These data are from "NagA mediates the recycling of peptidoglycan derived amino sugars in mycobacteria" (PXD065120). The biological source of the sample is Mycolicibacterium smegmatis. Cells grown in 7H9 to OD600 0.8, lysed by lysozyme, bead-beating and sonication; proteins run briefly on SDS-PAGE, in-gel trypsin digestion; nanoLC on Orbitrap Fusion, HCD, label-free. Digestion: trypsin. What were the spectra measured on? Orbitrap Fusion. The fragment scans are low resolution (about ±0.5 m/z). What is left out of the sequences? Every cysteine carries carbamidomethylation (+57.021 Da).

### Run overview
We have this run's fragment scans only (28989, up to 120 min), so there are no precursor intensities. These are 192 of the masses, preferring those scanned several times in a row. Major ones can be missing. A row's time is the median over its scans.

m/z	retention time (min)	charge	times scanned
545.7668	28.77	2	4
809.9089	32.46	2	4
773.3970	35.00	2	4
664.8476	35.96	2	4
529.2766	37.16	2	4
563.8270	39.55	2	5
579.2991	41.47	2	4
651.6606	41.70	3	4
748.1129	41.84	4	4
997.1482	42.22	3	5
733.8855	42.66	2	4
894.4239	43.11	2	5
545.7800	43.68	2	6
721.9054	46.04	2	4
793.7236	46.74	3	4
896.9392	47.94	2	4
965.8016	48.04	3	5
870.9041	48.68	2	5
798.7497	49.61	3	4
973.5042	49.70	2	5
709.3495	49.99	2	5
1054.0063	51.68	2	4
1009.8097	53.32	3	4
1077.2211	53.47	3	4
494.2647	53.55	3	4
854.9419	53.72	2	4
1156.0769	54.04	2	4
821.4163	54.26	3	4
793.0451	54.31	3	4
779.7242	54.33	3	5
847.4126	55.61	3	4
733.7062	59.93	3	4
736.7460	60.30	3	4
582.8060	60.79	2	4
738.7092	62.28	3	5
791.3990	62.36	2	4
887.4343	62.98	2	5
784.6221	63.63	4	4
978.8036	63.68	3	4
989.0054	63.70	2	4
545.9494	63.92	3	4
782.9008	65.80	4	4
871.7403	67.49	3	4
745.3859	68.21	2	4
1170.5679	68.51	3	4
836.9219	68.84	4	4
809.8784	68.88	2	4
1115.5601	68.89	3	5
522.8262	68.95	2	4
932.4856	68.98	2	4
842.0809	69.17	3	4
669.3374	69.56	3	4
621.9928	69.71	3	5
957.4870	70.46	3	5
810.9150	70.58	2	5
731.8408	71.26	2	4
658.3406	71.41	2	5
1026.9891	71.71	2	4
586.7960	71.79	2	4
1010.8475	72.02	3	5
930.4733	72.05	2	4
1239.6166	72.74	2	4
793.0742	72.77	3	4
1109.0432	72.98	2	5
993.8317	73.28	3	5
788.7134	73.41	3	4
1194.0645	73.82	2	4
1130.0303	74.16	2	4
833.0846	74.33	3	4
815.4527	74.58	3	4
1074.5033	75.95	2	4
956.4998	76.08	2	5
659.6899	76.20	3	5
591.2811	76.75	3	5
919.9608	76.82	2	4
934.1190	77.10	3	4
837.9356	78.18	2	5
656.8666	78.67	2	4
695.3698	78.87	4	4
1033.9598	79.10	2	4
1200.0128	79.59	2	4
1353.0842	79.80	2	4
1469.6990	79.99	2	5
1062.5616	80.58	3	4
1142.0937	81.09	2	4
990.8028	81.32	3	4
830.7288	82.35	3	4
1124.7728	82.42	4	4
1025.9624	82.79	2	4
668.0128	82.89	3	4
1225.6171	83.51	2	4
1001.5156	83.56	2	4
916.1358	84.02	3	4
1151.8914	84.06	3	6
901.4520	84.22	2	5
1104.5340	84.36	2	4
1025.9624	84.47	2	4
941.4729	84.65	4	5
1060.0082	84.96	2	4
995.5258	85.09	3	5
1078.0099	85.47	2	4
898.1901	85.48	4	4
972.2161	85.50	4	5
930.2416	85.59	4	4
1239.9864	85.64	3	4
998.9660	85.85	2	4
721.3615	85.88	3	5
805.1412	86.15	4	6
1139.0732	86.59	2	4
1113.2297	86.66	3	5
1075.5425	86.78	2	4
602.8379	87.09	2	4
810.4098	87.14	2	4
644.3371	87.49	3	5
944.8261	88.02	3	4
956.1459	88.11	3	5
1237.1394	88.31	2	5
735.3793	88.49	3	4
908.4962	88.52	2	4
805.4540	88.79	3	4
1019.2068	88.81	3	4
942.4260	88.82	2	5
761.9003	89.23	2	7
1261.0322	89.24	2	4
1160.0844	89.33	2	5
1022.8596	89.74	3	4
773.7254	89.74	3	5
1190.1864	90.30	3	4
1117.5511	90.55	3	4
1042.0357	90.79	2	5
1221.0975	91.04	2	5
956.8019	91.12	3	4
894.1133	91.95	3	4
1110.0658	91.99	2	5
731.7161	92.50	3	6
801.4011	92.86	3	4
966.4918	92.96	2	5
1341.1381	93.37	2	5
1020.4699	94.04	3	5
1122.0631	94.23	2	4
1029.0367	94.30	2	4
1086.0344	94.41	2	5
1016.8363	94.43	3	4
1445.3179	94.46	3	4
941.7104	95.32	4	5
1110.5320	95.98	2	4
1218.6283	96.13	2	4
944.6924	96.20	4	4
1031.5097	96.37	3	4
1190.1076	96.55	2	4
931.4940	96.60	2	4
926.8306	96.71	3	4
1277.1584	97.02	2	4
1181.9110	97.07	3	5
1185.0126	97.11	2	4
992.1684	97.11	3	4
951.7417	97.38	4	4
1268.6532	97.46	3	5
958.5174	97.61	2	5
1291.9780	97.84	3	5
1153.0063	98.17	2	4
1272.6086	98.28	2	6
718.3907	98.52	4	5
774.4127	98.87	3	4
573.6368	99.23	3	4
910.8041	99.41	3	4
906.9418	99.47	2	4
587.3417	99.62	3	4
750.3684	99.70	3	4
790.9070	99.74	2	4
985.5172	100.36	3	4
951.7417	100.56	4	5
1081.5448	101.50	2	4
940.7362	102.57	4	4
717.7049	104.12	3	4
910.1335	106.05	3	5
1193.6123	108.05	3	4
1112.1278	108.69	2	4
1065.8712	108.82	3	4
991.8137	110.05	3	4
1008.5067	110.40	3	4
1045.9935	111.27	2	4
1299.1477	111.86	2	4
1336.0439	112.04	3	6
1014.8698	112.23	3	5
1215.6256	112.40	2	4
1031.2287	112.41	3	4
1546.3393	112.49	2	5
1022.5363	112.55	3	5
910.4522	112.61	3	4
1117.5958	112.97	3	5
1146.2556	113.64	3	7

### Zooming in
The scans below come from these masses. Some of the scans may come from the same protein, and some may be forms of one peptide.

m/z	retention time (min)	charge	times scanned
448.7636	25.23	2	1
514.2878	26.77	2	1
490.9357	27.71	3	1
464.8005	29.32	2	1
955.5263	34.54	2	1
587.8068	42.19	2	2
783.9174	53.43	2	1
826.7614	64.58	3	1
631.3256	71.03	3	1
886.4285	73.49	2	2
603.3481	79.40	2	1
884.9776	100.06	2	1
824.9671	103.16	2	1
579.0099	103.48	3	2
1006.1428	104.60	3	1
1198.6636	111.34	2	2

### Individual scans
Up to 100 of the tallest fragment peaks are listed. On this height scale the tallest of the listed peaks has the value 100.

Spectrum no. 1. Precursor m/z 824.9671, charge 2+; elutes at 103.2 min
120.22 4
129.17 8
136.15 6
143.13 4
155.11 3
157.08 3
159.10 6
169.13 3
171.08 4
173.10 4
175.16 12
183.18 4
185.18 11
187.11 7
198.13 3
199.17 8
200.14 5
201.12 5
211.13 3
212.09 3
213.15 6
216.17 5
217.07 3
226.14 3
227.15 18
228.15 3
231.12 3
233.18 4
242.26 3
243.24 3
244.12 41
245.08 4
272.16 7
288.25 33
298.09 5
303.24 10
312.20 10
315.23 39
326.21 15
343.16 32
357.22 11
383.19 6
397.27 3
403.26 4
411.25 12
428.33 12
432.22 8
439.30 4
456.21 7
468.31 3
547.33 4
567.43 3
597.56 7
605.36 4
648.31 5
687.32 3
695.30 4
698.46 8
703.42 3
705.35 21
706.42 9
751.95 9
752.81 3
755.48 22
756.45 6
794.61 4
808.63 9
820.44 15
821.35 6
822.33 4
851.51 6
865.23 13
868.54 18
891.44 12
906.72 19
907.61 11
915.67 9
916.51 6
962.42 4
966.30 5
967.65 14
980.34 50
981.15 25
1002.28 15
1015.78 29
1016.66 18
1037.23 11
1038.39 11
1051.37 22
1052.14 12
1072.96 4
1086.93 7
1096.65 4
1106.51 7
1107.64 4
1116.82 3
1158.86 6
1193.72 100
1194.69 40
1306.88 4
Best hit: AGDVIPEVLGPVVDLR
P(correct): 0.99
Close rivals: none in contention
Annotated peaks: 129.17 b2; 157.08 y1-H2O; 175.16 y1; 216.17 a3; 226.14 b3-H2O; 227.15 b3-NH3; 244.12 b3; 288.25 y2; 315.23 a4; 326.21 b4-NH3; 343.16 b4; 403.26 y3; 428.33 a5; 456.21 b5; 698.46 y6; 703.42 y13²⁺; 751.95 y14-H2O²⁺; 755.48 y7; 756.45 y7 13C; 851.51 y8-NH3; 868.54 y8; 967.65 y9; 1096.65 y10; 1193.72 y11; 1194.69 y11 13C; 1306.88 y12

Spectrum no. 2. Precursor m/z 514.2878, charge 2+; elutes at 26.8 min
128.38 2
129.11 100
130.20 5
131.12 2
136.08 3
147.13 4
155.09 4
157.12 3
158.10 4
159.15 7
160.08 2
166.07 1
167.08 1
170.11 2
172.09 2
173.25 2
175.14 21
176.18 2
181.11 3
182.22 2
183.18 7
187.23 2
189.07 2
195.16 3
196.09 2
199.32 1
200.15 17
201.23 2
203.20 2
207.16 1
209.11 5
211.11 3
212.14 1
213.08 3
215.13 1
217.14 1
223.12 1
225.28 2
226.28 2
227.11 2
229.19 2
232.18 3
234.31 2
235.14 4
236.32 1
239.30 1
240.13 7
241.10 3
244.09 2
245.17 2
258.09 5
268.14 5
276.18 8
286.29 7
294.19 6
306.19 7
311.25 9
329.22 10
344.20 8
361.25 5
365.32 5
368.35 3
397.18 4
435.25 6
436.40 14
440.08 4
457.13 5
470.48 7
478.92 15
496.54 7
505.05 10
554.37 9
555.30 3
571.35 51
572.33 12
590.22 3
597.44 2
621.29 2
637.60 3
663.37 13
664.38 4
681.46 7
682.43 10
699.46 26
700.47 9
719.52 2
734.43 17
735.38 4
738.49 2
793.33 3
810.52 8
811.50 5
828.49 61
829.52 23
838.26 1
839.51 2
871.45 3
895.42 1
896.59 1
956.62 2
Best hit: AKEQPLWR
P(correct): 0.99
Close rivals: none in contention
Annotated peaks: 157.12 y1-H2O; 158.10 y1-NH3; 159.15 imm. W; 172.09 a2; 175.14 y1; 183.18 b2-NH3; 200.15 b2; 311.25 b3-H2O; 329.22 b3; 344.20 y2-NH3; 361.25 y2; 478.92 y7²⁺; 554.37 b5; 555.30 b5 13C; 571.35 y4; 572.33 y4 13C; 681.46 y5-H2O; 682.43 y5-NH3; 699.46 y5; 700.47 y5 13C; 810.52 y6-H2O; 828.49 y6; 829.52 y6 13C

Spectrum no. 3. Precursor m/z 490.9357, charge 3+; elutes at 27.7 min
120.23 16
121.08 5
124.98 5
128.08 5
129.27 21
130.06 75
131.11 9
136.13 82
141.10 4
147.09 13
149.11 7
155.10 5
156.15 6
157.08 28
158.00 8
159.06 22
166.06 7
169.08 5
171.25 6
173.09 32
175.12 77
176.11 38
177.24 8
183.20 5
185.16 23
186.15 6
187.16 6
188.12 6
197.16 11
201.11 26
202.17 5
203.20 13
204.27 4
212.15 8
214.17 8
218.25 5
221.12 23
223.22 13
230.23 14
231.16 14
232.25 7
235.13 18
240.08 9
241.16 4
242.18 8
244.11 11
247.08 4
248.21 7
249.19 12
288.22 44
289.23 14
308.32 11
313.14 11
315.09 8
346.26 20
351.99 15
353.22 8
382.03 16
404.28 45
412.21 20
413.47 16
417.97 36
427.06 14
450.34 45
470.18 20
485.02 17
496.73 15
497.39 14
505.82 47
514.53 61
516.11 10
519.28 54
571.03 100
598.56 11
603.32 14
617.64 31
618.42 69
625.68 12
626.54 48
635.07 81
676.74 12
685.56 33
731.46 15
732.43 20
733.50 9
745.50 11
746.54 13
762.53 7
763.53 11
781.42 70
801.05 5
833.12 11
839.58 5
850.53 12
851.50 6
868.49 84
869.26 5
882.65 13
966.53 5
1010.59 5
Best hit: TTQIQHFINGRR
P(correct): 0.99
Close rivals: none in contention
Annotated peaks: 120.23 imm. F; 175.12 y1; 185.16 b2-H2O; 203.20 b2; 308.32 y5²⁺; 313.14 b3-H2O or y2-H2O; 382.03 y6²⁺; 450.34 y7²⁺; 514.53 y8²⁺; 571.03 y9²⁺ or b10²⁺; 635.07 y10²⁺; 685.56 y11²⁺; 762.53 y6

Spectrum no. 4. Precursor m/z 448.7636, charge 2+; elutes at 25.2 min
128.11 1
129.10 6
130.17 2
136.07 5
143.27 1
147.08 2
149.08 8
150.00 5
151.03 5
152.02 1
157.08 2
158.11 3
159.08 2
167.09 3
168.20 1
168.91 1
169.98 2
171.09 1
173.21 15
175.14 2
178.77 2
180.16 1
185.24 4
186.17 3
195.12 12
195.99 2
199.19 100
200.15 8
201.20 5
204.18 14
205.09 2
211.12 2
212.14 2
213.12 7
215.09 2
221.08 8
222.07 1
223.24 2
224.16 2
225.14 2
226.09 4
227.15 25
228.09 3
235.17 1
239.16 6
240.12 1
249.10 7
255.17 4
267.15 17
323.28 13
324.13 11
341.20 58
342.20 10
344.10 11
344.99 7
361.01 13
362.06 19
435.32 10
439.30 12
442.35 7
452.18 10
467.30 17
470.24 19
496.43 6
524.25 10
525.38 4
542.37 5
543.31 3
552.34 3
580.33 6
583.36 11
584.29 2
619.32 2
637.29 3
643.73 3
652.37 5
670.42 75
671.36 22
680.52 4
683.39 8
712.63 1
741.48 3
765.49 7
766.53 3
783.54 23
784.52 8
Best hit: LLSIEHGK
P(correct): 0.99
Close rivals: none in contention
Annotated peaks: 129.10 y1-H2O; 199.19 a2; 204.18 y2; 227.15 b2; 323.28 y3-H2O; 341.20 y3; 470.24 y4; 583.36 y5; 584.29 y5 13C; 652.37 y6-H2O; 670.42 y6; 671.36 y6 13C; 765.49 y7-H2O; 783.54 y7; 784.52 y7 13C

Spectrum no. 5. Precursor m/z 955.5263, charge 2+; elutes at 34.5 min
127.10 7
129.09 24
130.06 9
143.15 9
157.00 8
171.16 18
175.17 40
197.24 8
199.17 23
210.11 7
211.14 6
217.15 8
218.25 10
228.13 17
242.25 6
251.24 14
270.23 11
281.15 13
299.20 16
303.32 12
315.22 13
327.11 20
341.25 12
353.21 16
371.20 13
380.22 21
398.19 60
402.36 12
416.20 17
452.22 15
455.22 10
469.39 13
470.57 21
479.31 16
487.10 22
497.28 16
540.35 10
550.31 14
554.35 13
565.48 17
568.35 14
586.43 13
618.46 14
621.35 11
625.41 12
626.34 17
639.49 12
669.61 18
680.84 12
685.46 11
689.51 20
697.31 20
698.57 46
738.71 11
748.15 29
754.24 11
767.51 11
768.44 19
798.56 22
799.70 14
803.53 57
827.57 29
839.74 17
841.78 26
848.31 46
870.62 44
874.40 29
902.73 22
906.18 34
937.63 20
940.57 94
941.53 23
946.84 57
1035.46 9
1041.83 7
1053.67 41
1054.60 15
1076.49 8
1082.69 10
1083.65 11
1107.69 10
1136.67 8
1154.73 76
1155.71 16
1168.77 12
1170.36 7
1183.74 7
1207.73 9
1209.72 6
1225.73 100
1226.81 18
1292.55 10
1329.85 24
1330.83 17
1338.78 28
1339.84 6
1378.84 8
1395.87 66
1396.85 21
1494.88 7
Best hit: VAGSTVGLATLHNASEVKR
P(correct): 0.99
Close rivals: none in contention
Annotated peaks: 143.15 a2; 171.16 b2; 175.17 y1; 210.11 b3-H2O; 228.13 b3; 303.32 y2; 315.22 b4; 398.19 b5-H2O; 402.36 y3; 416.20 b5; 497.28 b6-H2O; 554.35 b7-H2O; 618.46 y5; 685.46 b8; 689.51 y6; 698.57 y13²⁺; 748.15 y14²⁺; 798.56 y15²⁺; 803.53 y7; 870.62 y17²⁺; 906.18 y18²⁺; 940.57 y8; 941.53 y8 13C; 946.84 prec-H2O²⁺; 1053.67 y9; 1054.60 y9 13C; 1107.69 b12; 1136.67 y10-H2O; 1154.73 y10; 1155.71 y10 13C; 1207.73 y11-H2O; 1225.73 y11; 1226.81 y11 13C; 1338.78 y12; 1339.84 y12 13C; 1378.84 y13-NH3; 1395.87 y13; 1396.85 y13 13C; 1494.88 y14

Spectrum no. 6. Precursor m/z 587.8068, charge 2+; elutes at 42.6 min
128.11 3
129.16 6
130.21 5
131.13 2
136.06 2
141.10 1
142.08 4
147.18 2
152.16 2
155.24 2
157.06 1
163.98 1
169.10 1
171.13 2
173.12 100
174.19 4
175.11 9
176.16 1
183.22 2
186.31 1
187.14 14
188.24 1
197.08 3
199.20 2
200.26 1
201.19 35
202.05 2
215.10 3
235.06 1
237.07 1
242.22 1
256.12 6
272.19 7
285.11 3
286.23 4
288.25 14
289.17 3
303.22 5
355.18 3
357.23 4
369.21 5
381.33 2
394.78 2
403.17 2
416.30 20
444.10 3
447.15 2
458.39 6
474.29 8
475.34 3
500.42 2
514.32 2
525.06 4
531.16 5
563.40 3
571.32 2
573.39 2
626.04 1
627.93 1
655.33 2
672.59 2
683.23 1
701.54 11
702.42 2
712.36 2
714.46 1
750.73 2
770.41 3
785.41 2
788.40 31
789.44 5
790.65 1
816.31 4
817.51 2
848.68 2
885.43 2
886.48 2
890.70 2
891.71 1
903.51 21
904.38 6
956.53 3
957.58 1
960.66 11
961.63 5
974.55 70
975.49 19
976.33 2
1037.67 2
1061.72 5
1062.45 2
Best hit: TVADSLGDIQR
P(correct): 0.99
Close rivals: none in contention
Annotated peaks: 173.12 a2; 175.11 y1; 201.19 b2; 272.19 b3; 285.11 y2-H2O; 286.23 y2-NH3; 303.22 y2; 369.21 b4-H2O; 394.78 y7²⁺; 416.30 y3; 474.29 b5; 475.34 b5 13C; 571.32 y5-NH3; 701.54 y6; 702.42 y6 13C; 770.41 y7-H2O; 788.40 y7; 789.44 y7 13C; 903.51 y8; 904.38 y8 13C; 956.53 y9-H2O; 974.55 y9; 975.49 y9 13C

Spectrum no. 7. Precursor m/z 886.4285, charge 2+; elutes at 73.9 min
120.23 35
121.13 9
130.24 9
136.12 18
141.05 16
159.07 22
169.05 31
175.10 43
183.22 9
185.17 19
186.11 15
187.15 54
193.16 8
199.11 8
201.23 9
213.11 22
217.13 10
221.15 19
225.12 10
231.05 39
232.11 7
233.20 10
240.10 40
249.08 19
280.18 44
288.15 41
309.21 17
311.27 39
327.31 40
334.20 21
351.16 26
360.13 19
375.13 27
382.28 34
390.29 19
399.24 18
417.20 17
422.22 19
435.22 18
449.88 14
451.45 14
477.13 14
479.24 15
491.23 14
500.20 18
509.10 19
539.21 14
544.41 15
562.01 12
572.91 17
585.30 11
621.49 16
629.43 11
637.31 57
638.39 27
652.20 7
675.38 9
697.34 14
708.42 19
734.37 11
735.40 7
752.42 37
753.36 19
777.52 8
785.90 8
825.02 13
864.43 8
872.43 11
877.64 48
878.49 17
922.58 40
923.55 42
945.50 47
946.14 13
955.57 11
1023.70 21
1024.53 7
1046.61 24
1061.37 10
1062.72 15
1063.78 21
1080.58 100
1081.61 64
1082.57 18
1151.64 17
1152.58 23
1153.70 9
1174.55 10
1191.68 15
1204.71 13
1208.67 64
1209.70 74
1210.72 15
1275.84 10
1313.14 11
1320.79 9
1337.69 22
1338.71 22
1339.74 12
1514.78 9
Best hit: GEFTEGAGTGIDVYSIR
P(correct): 0.99
Close rivals: none in contention
Annotated peaks: 120.23 imm. F; 136.12 imm. Y; 159.07 a2; 169.05 b2-H2O; 175.10 y1; 187.15 b2; 288.15 y2; 334.20 b3; 375.13 y3; 417.20 b4-H2O; 435.22 b4; 621.49 b6; 637.31 y5; 638.39 y5 13C; 734.37 y6-H2O; 752.42 y6; 753.36 y6 13C; 877.64 prec-H2O²⁺; 922.58 y8; 1023.70 y9; 1024.53 y9 13C; 1080.58 y10; 1081.61 y10 13C; 1151.64 y11; 1208.67 y12; 1337.69 y13; 1338.71 y13 13C

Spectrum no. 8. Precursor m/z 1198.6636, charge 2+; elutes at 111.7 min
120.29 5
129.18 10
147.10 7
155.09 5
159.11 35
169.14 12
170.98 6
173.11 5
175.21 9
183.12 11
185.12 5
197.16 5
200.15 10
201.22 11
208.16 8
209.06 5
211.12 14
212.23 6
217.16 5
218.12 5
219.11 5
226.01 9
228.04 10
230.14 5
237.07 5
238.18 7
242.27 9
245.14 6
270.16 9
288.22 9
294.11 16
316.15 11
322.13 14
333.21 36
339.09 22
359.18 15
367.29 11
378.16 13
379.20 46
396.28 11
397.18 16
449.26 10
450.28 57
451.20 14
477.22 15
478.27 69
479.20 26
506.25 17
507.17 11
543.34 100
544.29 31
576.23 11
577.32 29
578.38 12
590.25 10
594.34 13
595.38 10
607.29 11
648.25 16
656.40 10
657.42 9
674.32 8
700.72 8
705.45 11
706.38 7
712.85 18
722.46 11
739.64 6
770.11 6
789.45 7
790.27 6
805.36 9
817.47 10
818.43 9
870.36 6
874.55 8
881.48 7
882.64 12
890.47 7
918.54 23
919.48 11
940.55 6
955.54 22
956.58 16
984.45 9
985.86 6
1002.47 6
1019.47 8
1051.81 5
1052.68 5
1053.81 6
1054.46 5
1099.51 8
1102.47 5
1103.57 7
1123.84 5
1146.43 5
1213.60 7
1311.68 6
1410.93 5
Best hit: QPLGVVAGITPFNFPAMIPLWK
P(correct): 0.99
Close rivals: none in contention
Annotated peaks: 129.18 y1-H2O; 147.10 y1; 159.11 imm. W; 208.16 b2-H2O; 226.01 b2; 316.15 y2-NH3; 322.13 b3-NH3; 333.21 y2; 339.09 b3; 378.16 b4-H2O; 379.20 b4-NH3; 396.28 b4; 477.22 b5-H2O; 478.27 b5-NH3; 479.20 b5-NH3 13C; 543.34 y4; 544.29 y4 13C; 577.32 b6-NH3; 578.38 b6-NH3 13C; 594.34 b6; 656.40 y5; 705.45 b8-NH3; 722.46 b8; 817.47 b9-H2O; 918.54 b10-H2O; 955.54 y8; 956.58 y8 13C; 1102.47 y9

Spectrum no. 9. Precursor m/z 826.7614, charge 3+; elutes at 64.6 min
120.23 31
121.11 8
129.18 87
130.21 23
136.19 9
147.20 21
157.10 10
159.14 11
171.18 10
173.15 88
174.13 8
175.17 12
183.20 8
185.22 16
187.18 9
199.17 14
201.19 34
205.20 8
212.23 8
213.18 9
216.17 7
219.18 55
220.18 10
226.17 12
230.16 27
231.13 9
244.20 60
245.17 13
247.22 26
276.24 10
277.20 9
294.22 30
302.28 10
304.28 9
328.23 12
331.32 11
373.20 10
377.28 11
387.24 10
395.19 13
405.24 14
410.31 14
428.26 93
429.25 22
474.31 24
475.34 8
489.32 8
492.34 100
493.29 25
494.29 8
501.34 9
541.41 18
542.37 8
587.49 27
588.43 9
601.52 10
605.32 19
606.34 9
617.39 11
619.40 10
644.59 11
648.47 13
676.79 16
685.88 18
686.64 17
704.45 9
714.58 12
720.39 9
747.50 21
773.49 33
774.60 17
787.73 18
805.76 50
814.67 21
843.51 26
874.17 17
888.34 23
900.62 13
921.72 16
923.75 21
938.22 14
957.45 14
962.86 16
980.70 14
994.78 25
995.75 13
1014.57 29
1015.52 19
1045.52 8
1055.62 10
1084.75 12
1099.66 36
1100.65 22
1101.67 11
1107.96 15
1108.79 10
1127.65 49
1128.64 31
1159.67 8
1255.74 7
Best hit: TVTERWPSGIKDGAEFVIPTM[Oxidation]K
P(correct): 0.99
Close rivals: none in contention
Annotated peaks: 120.23 imm. F; 129.18 y1-H2O; 147.20 y1; 159.14 imm. W; 173.15 a2; 183.20 b2-H2O; 201.19 b2; 216.17 b4²⁺; 276.24 y2-H2O; 294.22 y2; 302.28 b3; 377.28 y3-H2O; 387.24 b6²⁺; 395.19 y3; 474.31 y4-H2O; 475.34 y4-H2O 13C; 492.34 y4; 493.29 y4 13C; 605.32 y5; 606.34 y5 13C; 685.88 b12²⁺; 704.45 y6; 714.58 b13²⁺; 773.49 b6; 774.60 b6 13C; 814.67 b15²⁺; 957.45 b8; 980.70 y8; 1014.57 b9; 1015.52 b9 13C; 1099.66 a10; 1127.65 b10; 1128.64 b10 13C; 1255.74 b11

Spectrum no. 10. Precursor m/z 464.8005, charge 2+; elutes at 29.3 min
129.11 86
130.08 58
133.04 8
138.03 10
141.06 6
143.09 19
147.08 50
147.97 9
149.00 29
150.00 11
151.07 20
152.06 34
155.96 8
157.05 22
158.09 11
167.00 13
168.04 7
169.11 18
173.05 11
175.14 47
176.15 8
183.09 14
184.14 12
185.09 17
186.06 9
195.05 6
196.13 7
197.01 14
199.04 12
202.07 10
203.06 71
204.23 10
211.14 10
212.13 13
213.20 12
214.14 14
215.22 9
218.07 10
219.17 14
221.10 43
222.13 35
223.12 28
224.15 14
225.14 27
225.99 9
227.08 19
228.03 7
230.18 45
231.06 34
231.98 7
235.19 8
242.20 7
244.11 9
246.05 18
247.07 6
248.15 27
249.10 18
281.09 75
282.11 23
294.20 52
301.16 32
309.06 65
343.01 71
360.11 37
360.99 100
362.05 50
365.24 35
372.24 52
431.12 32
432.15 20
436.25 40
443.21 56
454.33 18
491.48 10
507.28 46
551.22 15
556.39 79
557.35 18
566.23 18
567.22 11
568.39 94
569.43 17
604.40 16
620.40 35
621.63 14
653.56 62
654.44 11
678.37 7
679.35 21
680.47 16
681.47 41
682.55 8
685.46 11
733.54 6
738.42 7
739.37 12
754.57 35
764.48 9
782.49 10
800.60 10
Best hit: RLLANLTK
P(correct): 0.85
Close rivals: none in contention
Annotated peaks: 129.11 a1 or y1-H2O; 147.08 y1; 242.20 a2; 248.15 y2; 365.24 b3-H2O; 454.33 b4; 568.39 b5; 569.43 b5 13C; 681.47 b6; 682.55 b6 13C; 764.48 b7-H2O; 782.49 b7

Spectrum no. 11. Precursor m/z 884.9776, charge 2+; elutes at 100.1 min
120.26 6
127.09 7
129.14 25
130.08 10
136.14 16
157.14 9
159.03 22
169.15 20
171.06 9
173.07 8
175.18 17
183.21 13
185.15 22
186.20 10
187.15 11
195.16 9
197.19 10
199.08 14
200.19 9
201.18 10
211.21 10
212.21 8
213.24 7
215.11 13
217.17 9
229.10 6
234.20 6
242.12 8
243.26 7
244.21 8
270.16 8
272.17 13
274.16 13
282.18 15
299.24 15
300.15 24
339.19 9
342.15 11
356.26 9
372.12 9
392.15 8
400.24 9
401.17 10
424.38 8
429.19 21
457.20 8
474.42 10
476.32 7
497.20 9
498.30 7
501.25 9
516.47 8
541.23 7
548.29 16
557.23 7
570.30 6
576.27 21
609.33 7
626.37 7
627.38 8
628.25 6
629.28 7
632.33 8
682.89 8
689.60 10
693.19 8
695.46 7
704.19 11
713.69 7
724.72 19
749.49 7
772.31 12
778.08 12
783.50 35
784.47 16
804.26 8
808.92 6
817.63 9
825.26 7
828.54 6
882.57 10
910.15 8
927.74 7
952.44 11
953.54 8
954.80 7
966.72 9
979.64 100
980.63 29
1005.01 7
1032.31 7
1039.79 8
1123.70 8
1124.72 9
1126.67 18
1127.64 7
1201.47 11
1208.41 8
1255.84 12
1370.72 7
Best hit: LTPSDEFPVPAVLEVR
P(correct): 0.99
Close rivals: none in contention
Annotated peaks: 157.14 y1-H2O; 175.18 y1; 187.15 a2; 197.19 b2-H2O; 215.11 b2; 274.16 y2; 516.47 y4; 772.31 b7-H2O; 778.08 y14²⁺; 783.50 y7; 784.47 y7 13C; 828.54 y15²⁺; 882.57 y8; 979.64 y9; 980.63 y9 13C; 1126.67 y10; 1127.64 y10 13C; 1255.84 y11; 1370.72 y12

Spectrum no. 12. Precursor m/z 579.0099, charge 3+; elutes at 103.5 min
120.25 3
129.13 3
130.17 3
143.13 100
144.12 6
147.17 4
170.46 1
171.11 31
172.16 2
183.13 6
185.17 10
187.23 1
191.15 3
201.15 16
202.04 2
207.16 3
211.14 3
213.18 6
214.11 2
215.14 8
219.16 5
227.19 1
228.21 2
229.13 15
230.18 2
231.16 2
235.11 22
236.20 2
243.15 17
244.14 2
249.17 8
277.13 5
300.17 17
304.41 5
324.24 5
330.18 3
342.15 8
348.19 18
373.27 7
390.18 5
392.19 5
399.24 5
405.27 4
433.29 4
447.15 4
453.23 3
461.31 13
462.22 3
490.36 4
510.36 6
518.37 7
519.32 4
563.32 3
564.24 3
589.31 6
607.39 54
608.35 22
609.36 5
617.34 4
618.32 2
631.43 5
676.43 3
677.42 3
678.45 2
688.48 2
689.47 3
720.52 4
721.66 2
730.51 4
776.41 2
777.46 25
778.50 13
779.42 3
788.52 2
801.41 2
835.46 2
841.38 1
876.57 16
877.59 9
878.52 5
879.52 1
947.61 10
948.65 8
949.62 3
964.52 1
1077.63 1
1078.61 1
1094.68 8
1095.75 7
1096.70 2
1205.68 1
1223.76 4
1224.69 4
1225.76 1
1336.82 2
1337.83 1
Best hit: GIEVIEFAVGIPHLLK
P(correct): 0.99
Close rivals: none in contention
Annotated peaks: 129.13 y1-H2O; 143.13 a2; 147.17 y1; 171.11 b2; 243.15 y2-NH3; 300.17 b3; 373.27 y3; 399.24 b4; 510.36 y4; 607.39 y5; 608.35 y5 13C; 720.52 y6; 721.66 y6 13C; 777.46 y7; 778.50 y7 13C; 876.57 y8; 877.59 y8 13C; 947.61 y9; 1094.68 y10; 1095.75 y10 13C; 1223.76 y11; 1336.82 y12; 1337.83 y12 13C

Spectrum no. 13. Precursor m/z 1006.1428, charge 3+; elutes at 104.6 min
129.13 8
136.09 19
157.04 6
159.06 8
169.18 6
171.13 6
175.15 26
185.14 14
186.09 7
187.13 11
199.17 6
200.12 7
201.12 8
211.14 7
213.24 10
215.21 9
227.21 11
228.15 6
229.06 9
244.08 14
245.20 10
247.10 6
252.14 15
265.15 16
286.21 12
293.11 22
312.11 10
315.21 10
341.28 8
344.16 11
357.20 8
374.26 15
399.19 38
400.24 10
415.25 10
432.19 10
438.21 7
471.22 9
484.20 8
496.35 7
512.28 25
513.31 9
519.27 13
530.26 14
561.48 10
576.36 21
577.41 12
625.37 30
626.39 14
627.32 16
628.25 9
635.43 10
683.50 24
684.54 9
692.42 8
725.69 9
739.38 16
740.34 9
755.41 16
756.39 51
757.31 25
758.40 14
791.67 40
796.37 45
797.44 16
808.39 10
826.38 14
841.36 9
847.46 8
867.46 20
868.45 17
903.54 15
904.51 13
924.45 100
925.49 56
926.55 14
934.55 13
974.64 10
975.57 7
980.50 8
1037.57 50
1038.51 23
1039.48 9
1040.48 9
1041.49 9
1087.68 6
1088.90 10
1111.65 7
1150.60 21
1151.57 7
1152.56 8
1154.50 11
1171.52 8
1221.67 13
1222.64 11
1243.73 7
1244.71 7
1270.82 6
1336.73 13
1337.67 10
Best hit: NHM[Oxidation]IIMPDADLDQAVDALIGAGYGSAGER
P(correct): 0.99
Close rivals: none in contention
Annotated peaks: 136.09 imm. Y; 175.15 y1; 200.12 b3²⁺; 252.14 b2; 286.21 y2-H2O; 344.16 y3-NH3; 399.19 b3; 400.24 b3 13C; 415.25 y4-NH3; 432.19 y4; 512.28 b4; 513.31 b4 13C; 519.27 y5; 576.36 y6; 625.37 b5; 626.39 b5 13C; 739.38 y7; 740.34 y7 13C; 756.39 b6; 757.31 b6 13C; 791.67 b14²⁺; 796.37 y8; 797.44 y8 13C; 867.46 y9; 924.45 y10; 925.49 y10 13C; 1037.57 y11; 1038.51 y11 13C; 1150.60 y12; 1151.57 y12 13C; 1154.50 b10; 1221.67 y13; 1222.64 y13 13C; 1336.73 y14; 1337.67 y14 13C

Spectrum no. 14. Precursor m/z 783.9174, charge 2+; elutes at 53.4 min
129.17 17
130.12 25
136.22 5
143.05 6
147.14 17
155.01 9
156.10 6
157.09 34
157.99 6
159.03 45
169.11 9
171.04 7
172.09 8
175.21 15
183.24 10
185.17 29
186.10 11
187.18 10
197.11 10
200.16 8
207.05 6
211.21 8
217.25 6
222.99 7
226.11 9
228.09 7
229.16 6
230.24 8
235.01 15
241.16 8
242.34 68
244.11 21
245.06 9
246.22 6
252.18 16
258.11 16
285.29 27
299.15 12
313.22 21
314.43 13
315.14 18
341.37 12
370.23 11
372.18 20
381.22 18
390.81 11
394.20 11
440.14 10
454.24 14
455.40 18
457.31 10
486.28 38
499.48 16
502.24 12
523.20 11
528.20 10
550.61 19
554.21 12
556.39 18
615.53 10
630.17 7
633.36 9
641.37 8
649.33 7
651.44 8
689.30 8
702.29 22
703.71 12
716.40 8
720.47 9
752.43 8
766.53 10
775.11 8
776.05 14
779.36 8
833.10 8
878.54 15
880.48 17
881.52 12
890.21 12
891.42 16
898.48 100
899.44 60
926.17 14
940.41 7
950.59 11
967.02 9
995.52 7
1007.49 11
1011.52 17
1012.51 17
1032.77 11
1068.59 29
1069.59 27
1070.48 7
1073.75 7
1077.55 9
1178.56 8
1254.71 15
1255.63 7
Best hit: ALGAWGLPVSEHTTK
P(correct): 0.99
Close rivals: none in contention
Annotated peaks: 129.17 y1-H2O; 130.12 y1-NH3; 147.14 y1; 157.09 a2; 159.03 imm. W; 185.17 b2; 242.34 b3; 285.29 a4; 313.22 b4; 486.28 y4; 556.39 b6; 641.37 a7; 651.44 b7-H2O; 702.29 y6; 766.53 b8; 775.11 prec-H2O²⁺; 880.48 y8-H2O; 881.52 y8-H2O 13C; 898.48 y8; 899.44 y8 13C; 1011.52 y9; 1068.59 y10; 1254.71 y11; 1255.63 y11 13C

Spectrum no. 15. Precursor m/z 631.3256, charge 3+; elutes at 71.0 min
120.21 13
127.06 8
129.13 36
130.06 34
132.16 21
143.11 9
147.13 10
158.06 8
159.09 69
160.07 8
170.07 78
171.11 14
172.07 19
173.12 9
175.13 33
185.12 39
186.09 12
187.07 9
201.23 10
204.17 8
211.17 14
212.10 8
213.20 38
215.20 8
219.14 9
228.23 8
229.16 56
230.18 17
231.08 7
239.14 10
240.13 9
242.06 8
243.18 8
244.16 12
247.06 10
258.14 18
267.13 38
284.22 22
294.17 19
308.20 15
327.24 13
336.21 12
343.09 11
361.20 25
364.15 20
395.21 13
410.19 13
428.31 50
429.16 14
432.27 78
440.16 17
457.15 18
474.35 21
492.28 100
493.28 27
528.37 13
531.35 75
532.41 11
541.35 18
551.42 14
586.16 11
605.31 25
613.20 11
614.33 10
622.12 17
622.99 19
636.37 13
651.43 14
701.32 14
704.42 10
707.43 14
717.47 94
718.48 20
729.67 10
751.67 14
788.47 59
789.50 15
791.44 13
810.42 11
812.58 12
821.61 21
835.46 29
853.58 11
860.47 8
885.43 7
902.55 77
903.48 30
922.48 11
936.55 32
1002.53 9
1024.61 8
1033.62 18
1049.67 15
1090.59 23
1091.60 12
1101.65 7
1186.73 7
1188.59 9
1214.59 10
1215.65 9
Compared with scan 9, the neutral mass is about 586.31 Da lighter. Shared peaks include scan 9's y1, y2, y3, y4, y5 and y6. Moved by the same mass: that scan's b9 to 428.31 (b4 here), b10 to 541.35 (b5 here).
Best hit: WPSGIKDGAEFVIPTM[Oxidation]K
P(correct): 0.99
Close rivals: none in contention
Annotated peaks: 120.21 imm. F; 129.13 y1-H2O; 147.13 y1; 159.09 imm. W; 284.22 b2; 294.17 y2; 395.21 y3; 410.19 b4-H2O; 428.31 b4; 429.16 b4 13C; 457.15 b9²⁺; 492.28 y4; 493.28 y4 13C; 541.35 b5; 605.31 y5; 651.43 b6-H2O; 704.42 y6; 853.58 y16²⁺; 1188.59 b11

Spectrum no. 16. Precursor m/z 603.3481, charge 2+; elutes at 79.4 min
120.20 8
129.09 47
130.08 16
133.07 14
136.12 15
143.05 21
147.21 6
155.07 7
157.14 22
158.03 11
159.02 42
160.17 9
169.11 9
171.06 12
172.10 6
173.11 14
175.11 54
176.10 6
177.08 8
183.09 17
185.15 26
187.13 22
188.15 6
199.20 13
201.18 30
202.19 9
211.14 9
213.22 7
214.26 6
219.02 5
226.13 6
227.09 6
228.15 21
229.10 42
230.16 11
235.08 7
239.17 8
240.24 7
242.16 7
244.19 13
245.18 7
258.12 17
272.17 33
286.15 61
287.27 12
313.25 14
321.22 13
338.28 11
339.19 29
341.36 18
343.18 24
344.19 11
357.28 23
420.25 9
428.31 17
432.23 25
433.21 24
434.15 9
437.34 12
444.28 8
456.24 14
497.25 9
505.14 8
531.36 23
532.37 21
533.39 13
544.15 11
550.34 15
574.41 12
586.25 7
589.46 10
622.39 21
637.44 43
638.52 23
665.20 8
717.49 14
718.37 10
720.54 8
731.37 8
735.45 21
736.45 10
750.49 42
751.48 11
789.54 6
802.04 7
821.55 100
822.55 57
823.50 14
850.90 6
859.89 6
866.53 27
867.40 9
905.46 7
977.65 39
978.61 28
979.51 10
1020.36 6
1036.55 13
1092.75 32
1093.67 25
Best hit: IDGVALSLVYR
P(correct): 0.99
Close rivals: none in contention
Annotated peaks: 136.12 imm. Y; 157.14 y1-H2O; 175.11 y1; 201.18 a2; 211.14 b2-H2O; 229.10 b2; 258.12 a3; 286.15 b3; 321.22 y2-NH3; 338.28 y2; 357.28 a4; 420.25 y3-NH3; 428.31 a5; 437.34 y3; 456.24 b5; 550.34 y4; 637.44 y5; 638.52 y5 13C; 750.49 y6; 821.55 y7; 822.55 y7 13C; 977.65 y9; 978.61 y9 13C; 1092.75 y10; 1093.67 y10 13C

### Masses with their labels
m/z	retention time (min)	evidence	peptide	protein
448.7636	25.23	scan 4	LLSIEHGK	mmsA
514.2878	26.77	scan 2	AKEQPLWR	ligA
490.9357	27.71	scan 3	TTQIQHFINGRR	mmsA
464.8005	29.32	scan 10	RLLANLTK	ligA
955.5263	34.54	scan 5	VAGSTVGLATLHNASEVKR	ligA
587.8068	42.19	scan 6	TVADSLGDIQR	mmsA
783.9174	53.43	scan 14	ALGAWGLPVSEHTTK	ligA
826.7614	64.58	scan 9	TVTERWPSGIKDGAEFVIPTM[Oxidation]K	mmsA
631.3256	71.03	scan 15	WPSGIKDGAEFVIPTM[Oxidation]K	mmsA
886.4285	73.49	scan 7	GEFTEGAGTGIDVYSIR	mmsA
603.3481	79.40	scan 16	IDGVALSLVYR	ligA
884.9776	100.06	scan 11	LTPSDEFPVPAVLEVR	ligA
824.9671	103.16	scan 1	AGDVIPEVLGPVVDLR	ligA
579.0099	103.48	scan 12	GIEVIEFAVGIPHLLK	mmsA
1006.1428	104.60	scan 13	NHM[Oxidation]IIMPDADLDQAVDALIGAGYGSAGER	mmsA
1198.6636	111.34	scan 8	QPLGVVAGITPFNFPAMIPLWK	mmsA

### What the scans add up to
- Scans 1, 2, 5, 10, 11, 14 and 16: 7 peptides of DNA ligase A (ligA, A0QUW7). These scans cover residues 132-142, 175-190, 263-277, 366-384, 398-413 and 520-535 of its 701 residues.
- Scans 3, 4, 6, 7, 8, 9, 12, 13 and 15: 9 peptides of methylmalonate-semialdehyde dehydrogenase (CoA acylating) (mmsA, I7F8Q0). These scans cover residues 2-13, 87-160, 253-281 and 485-506 of its 506 residues.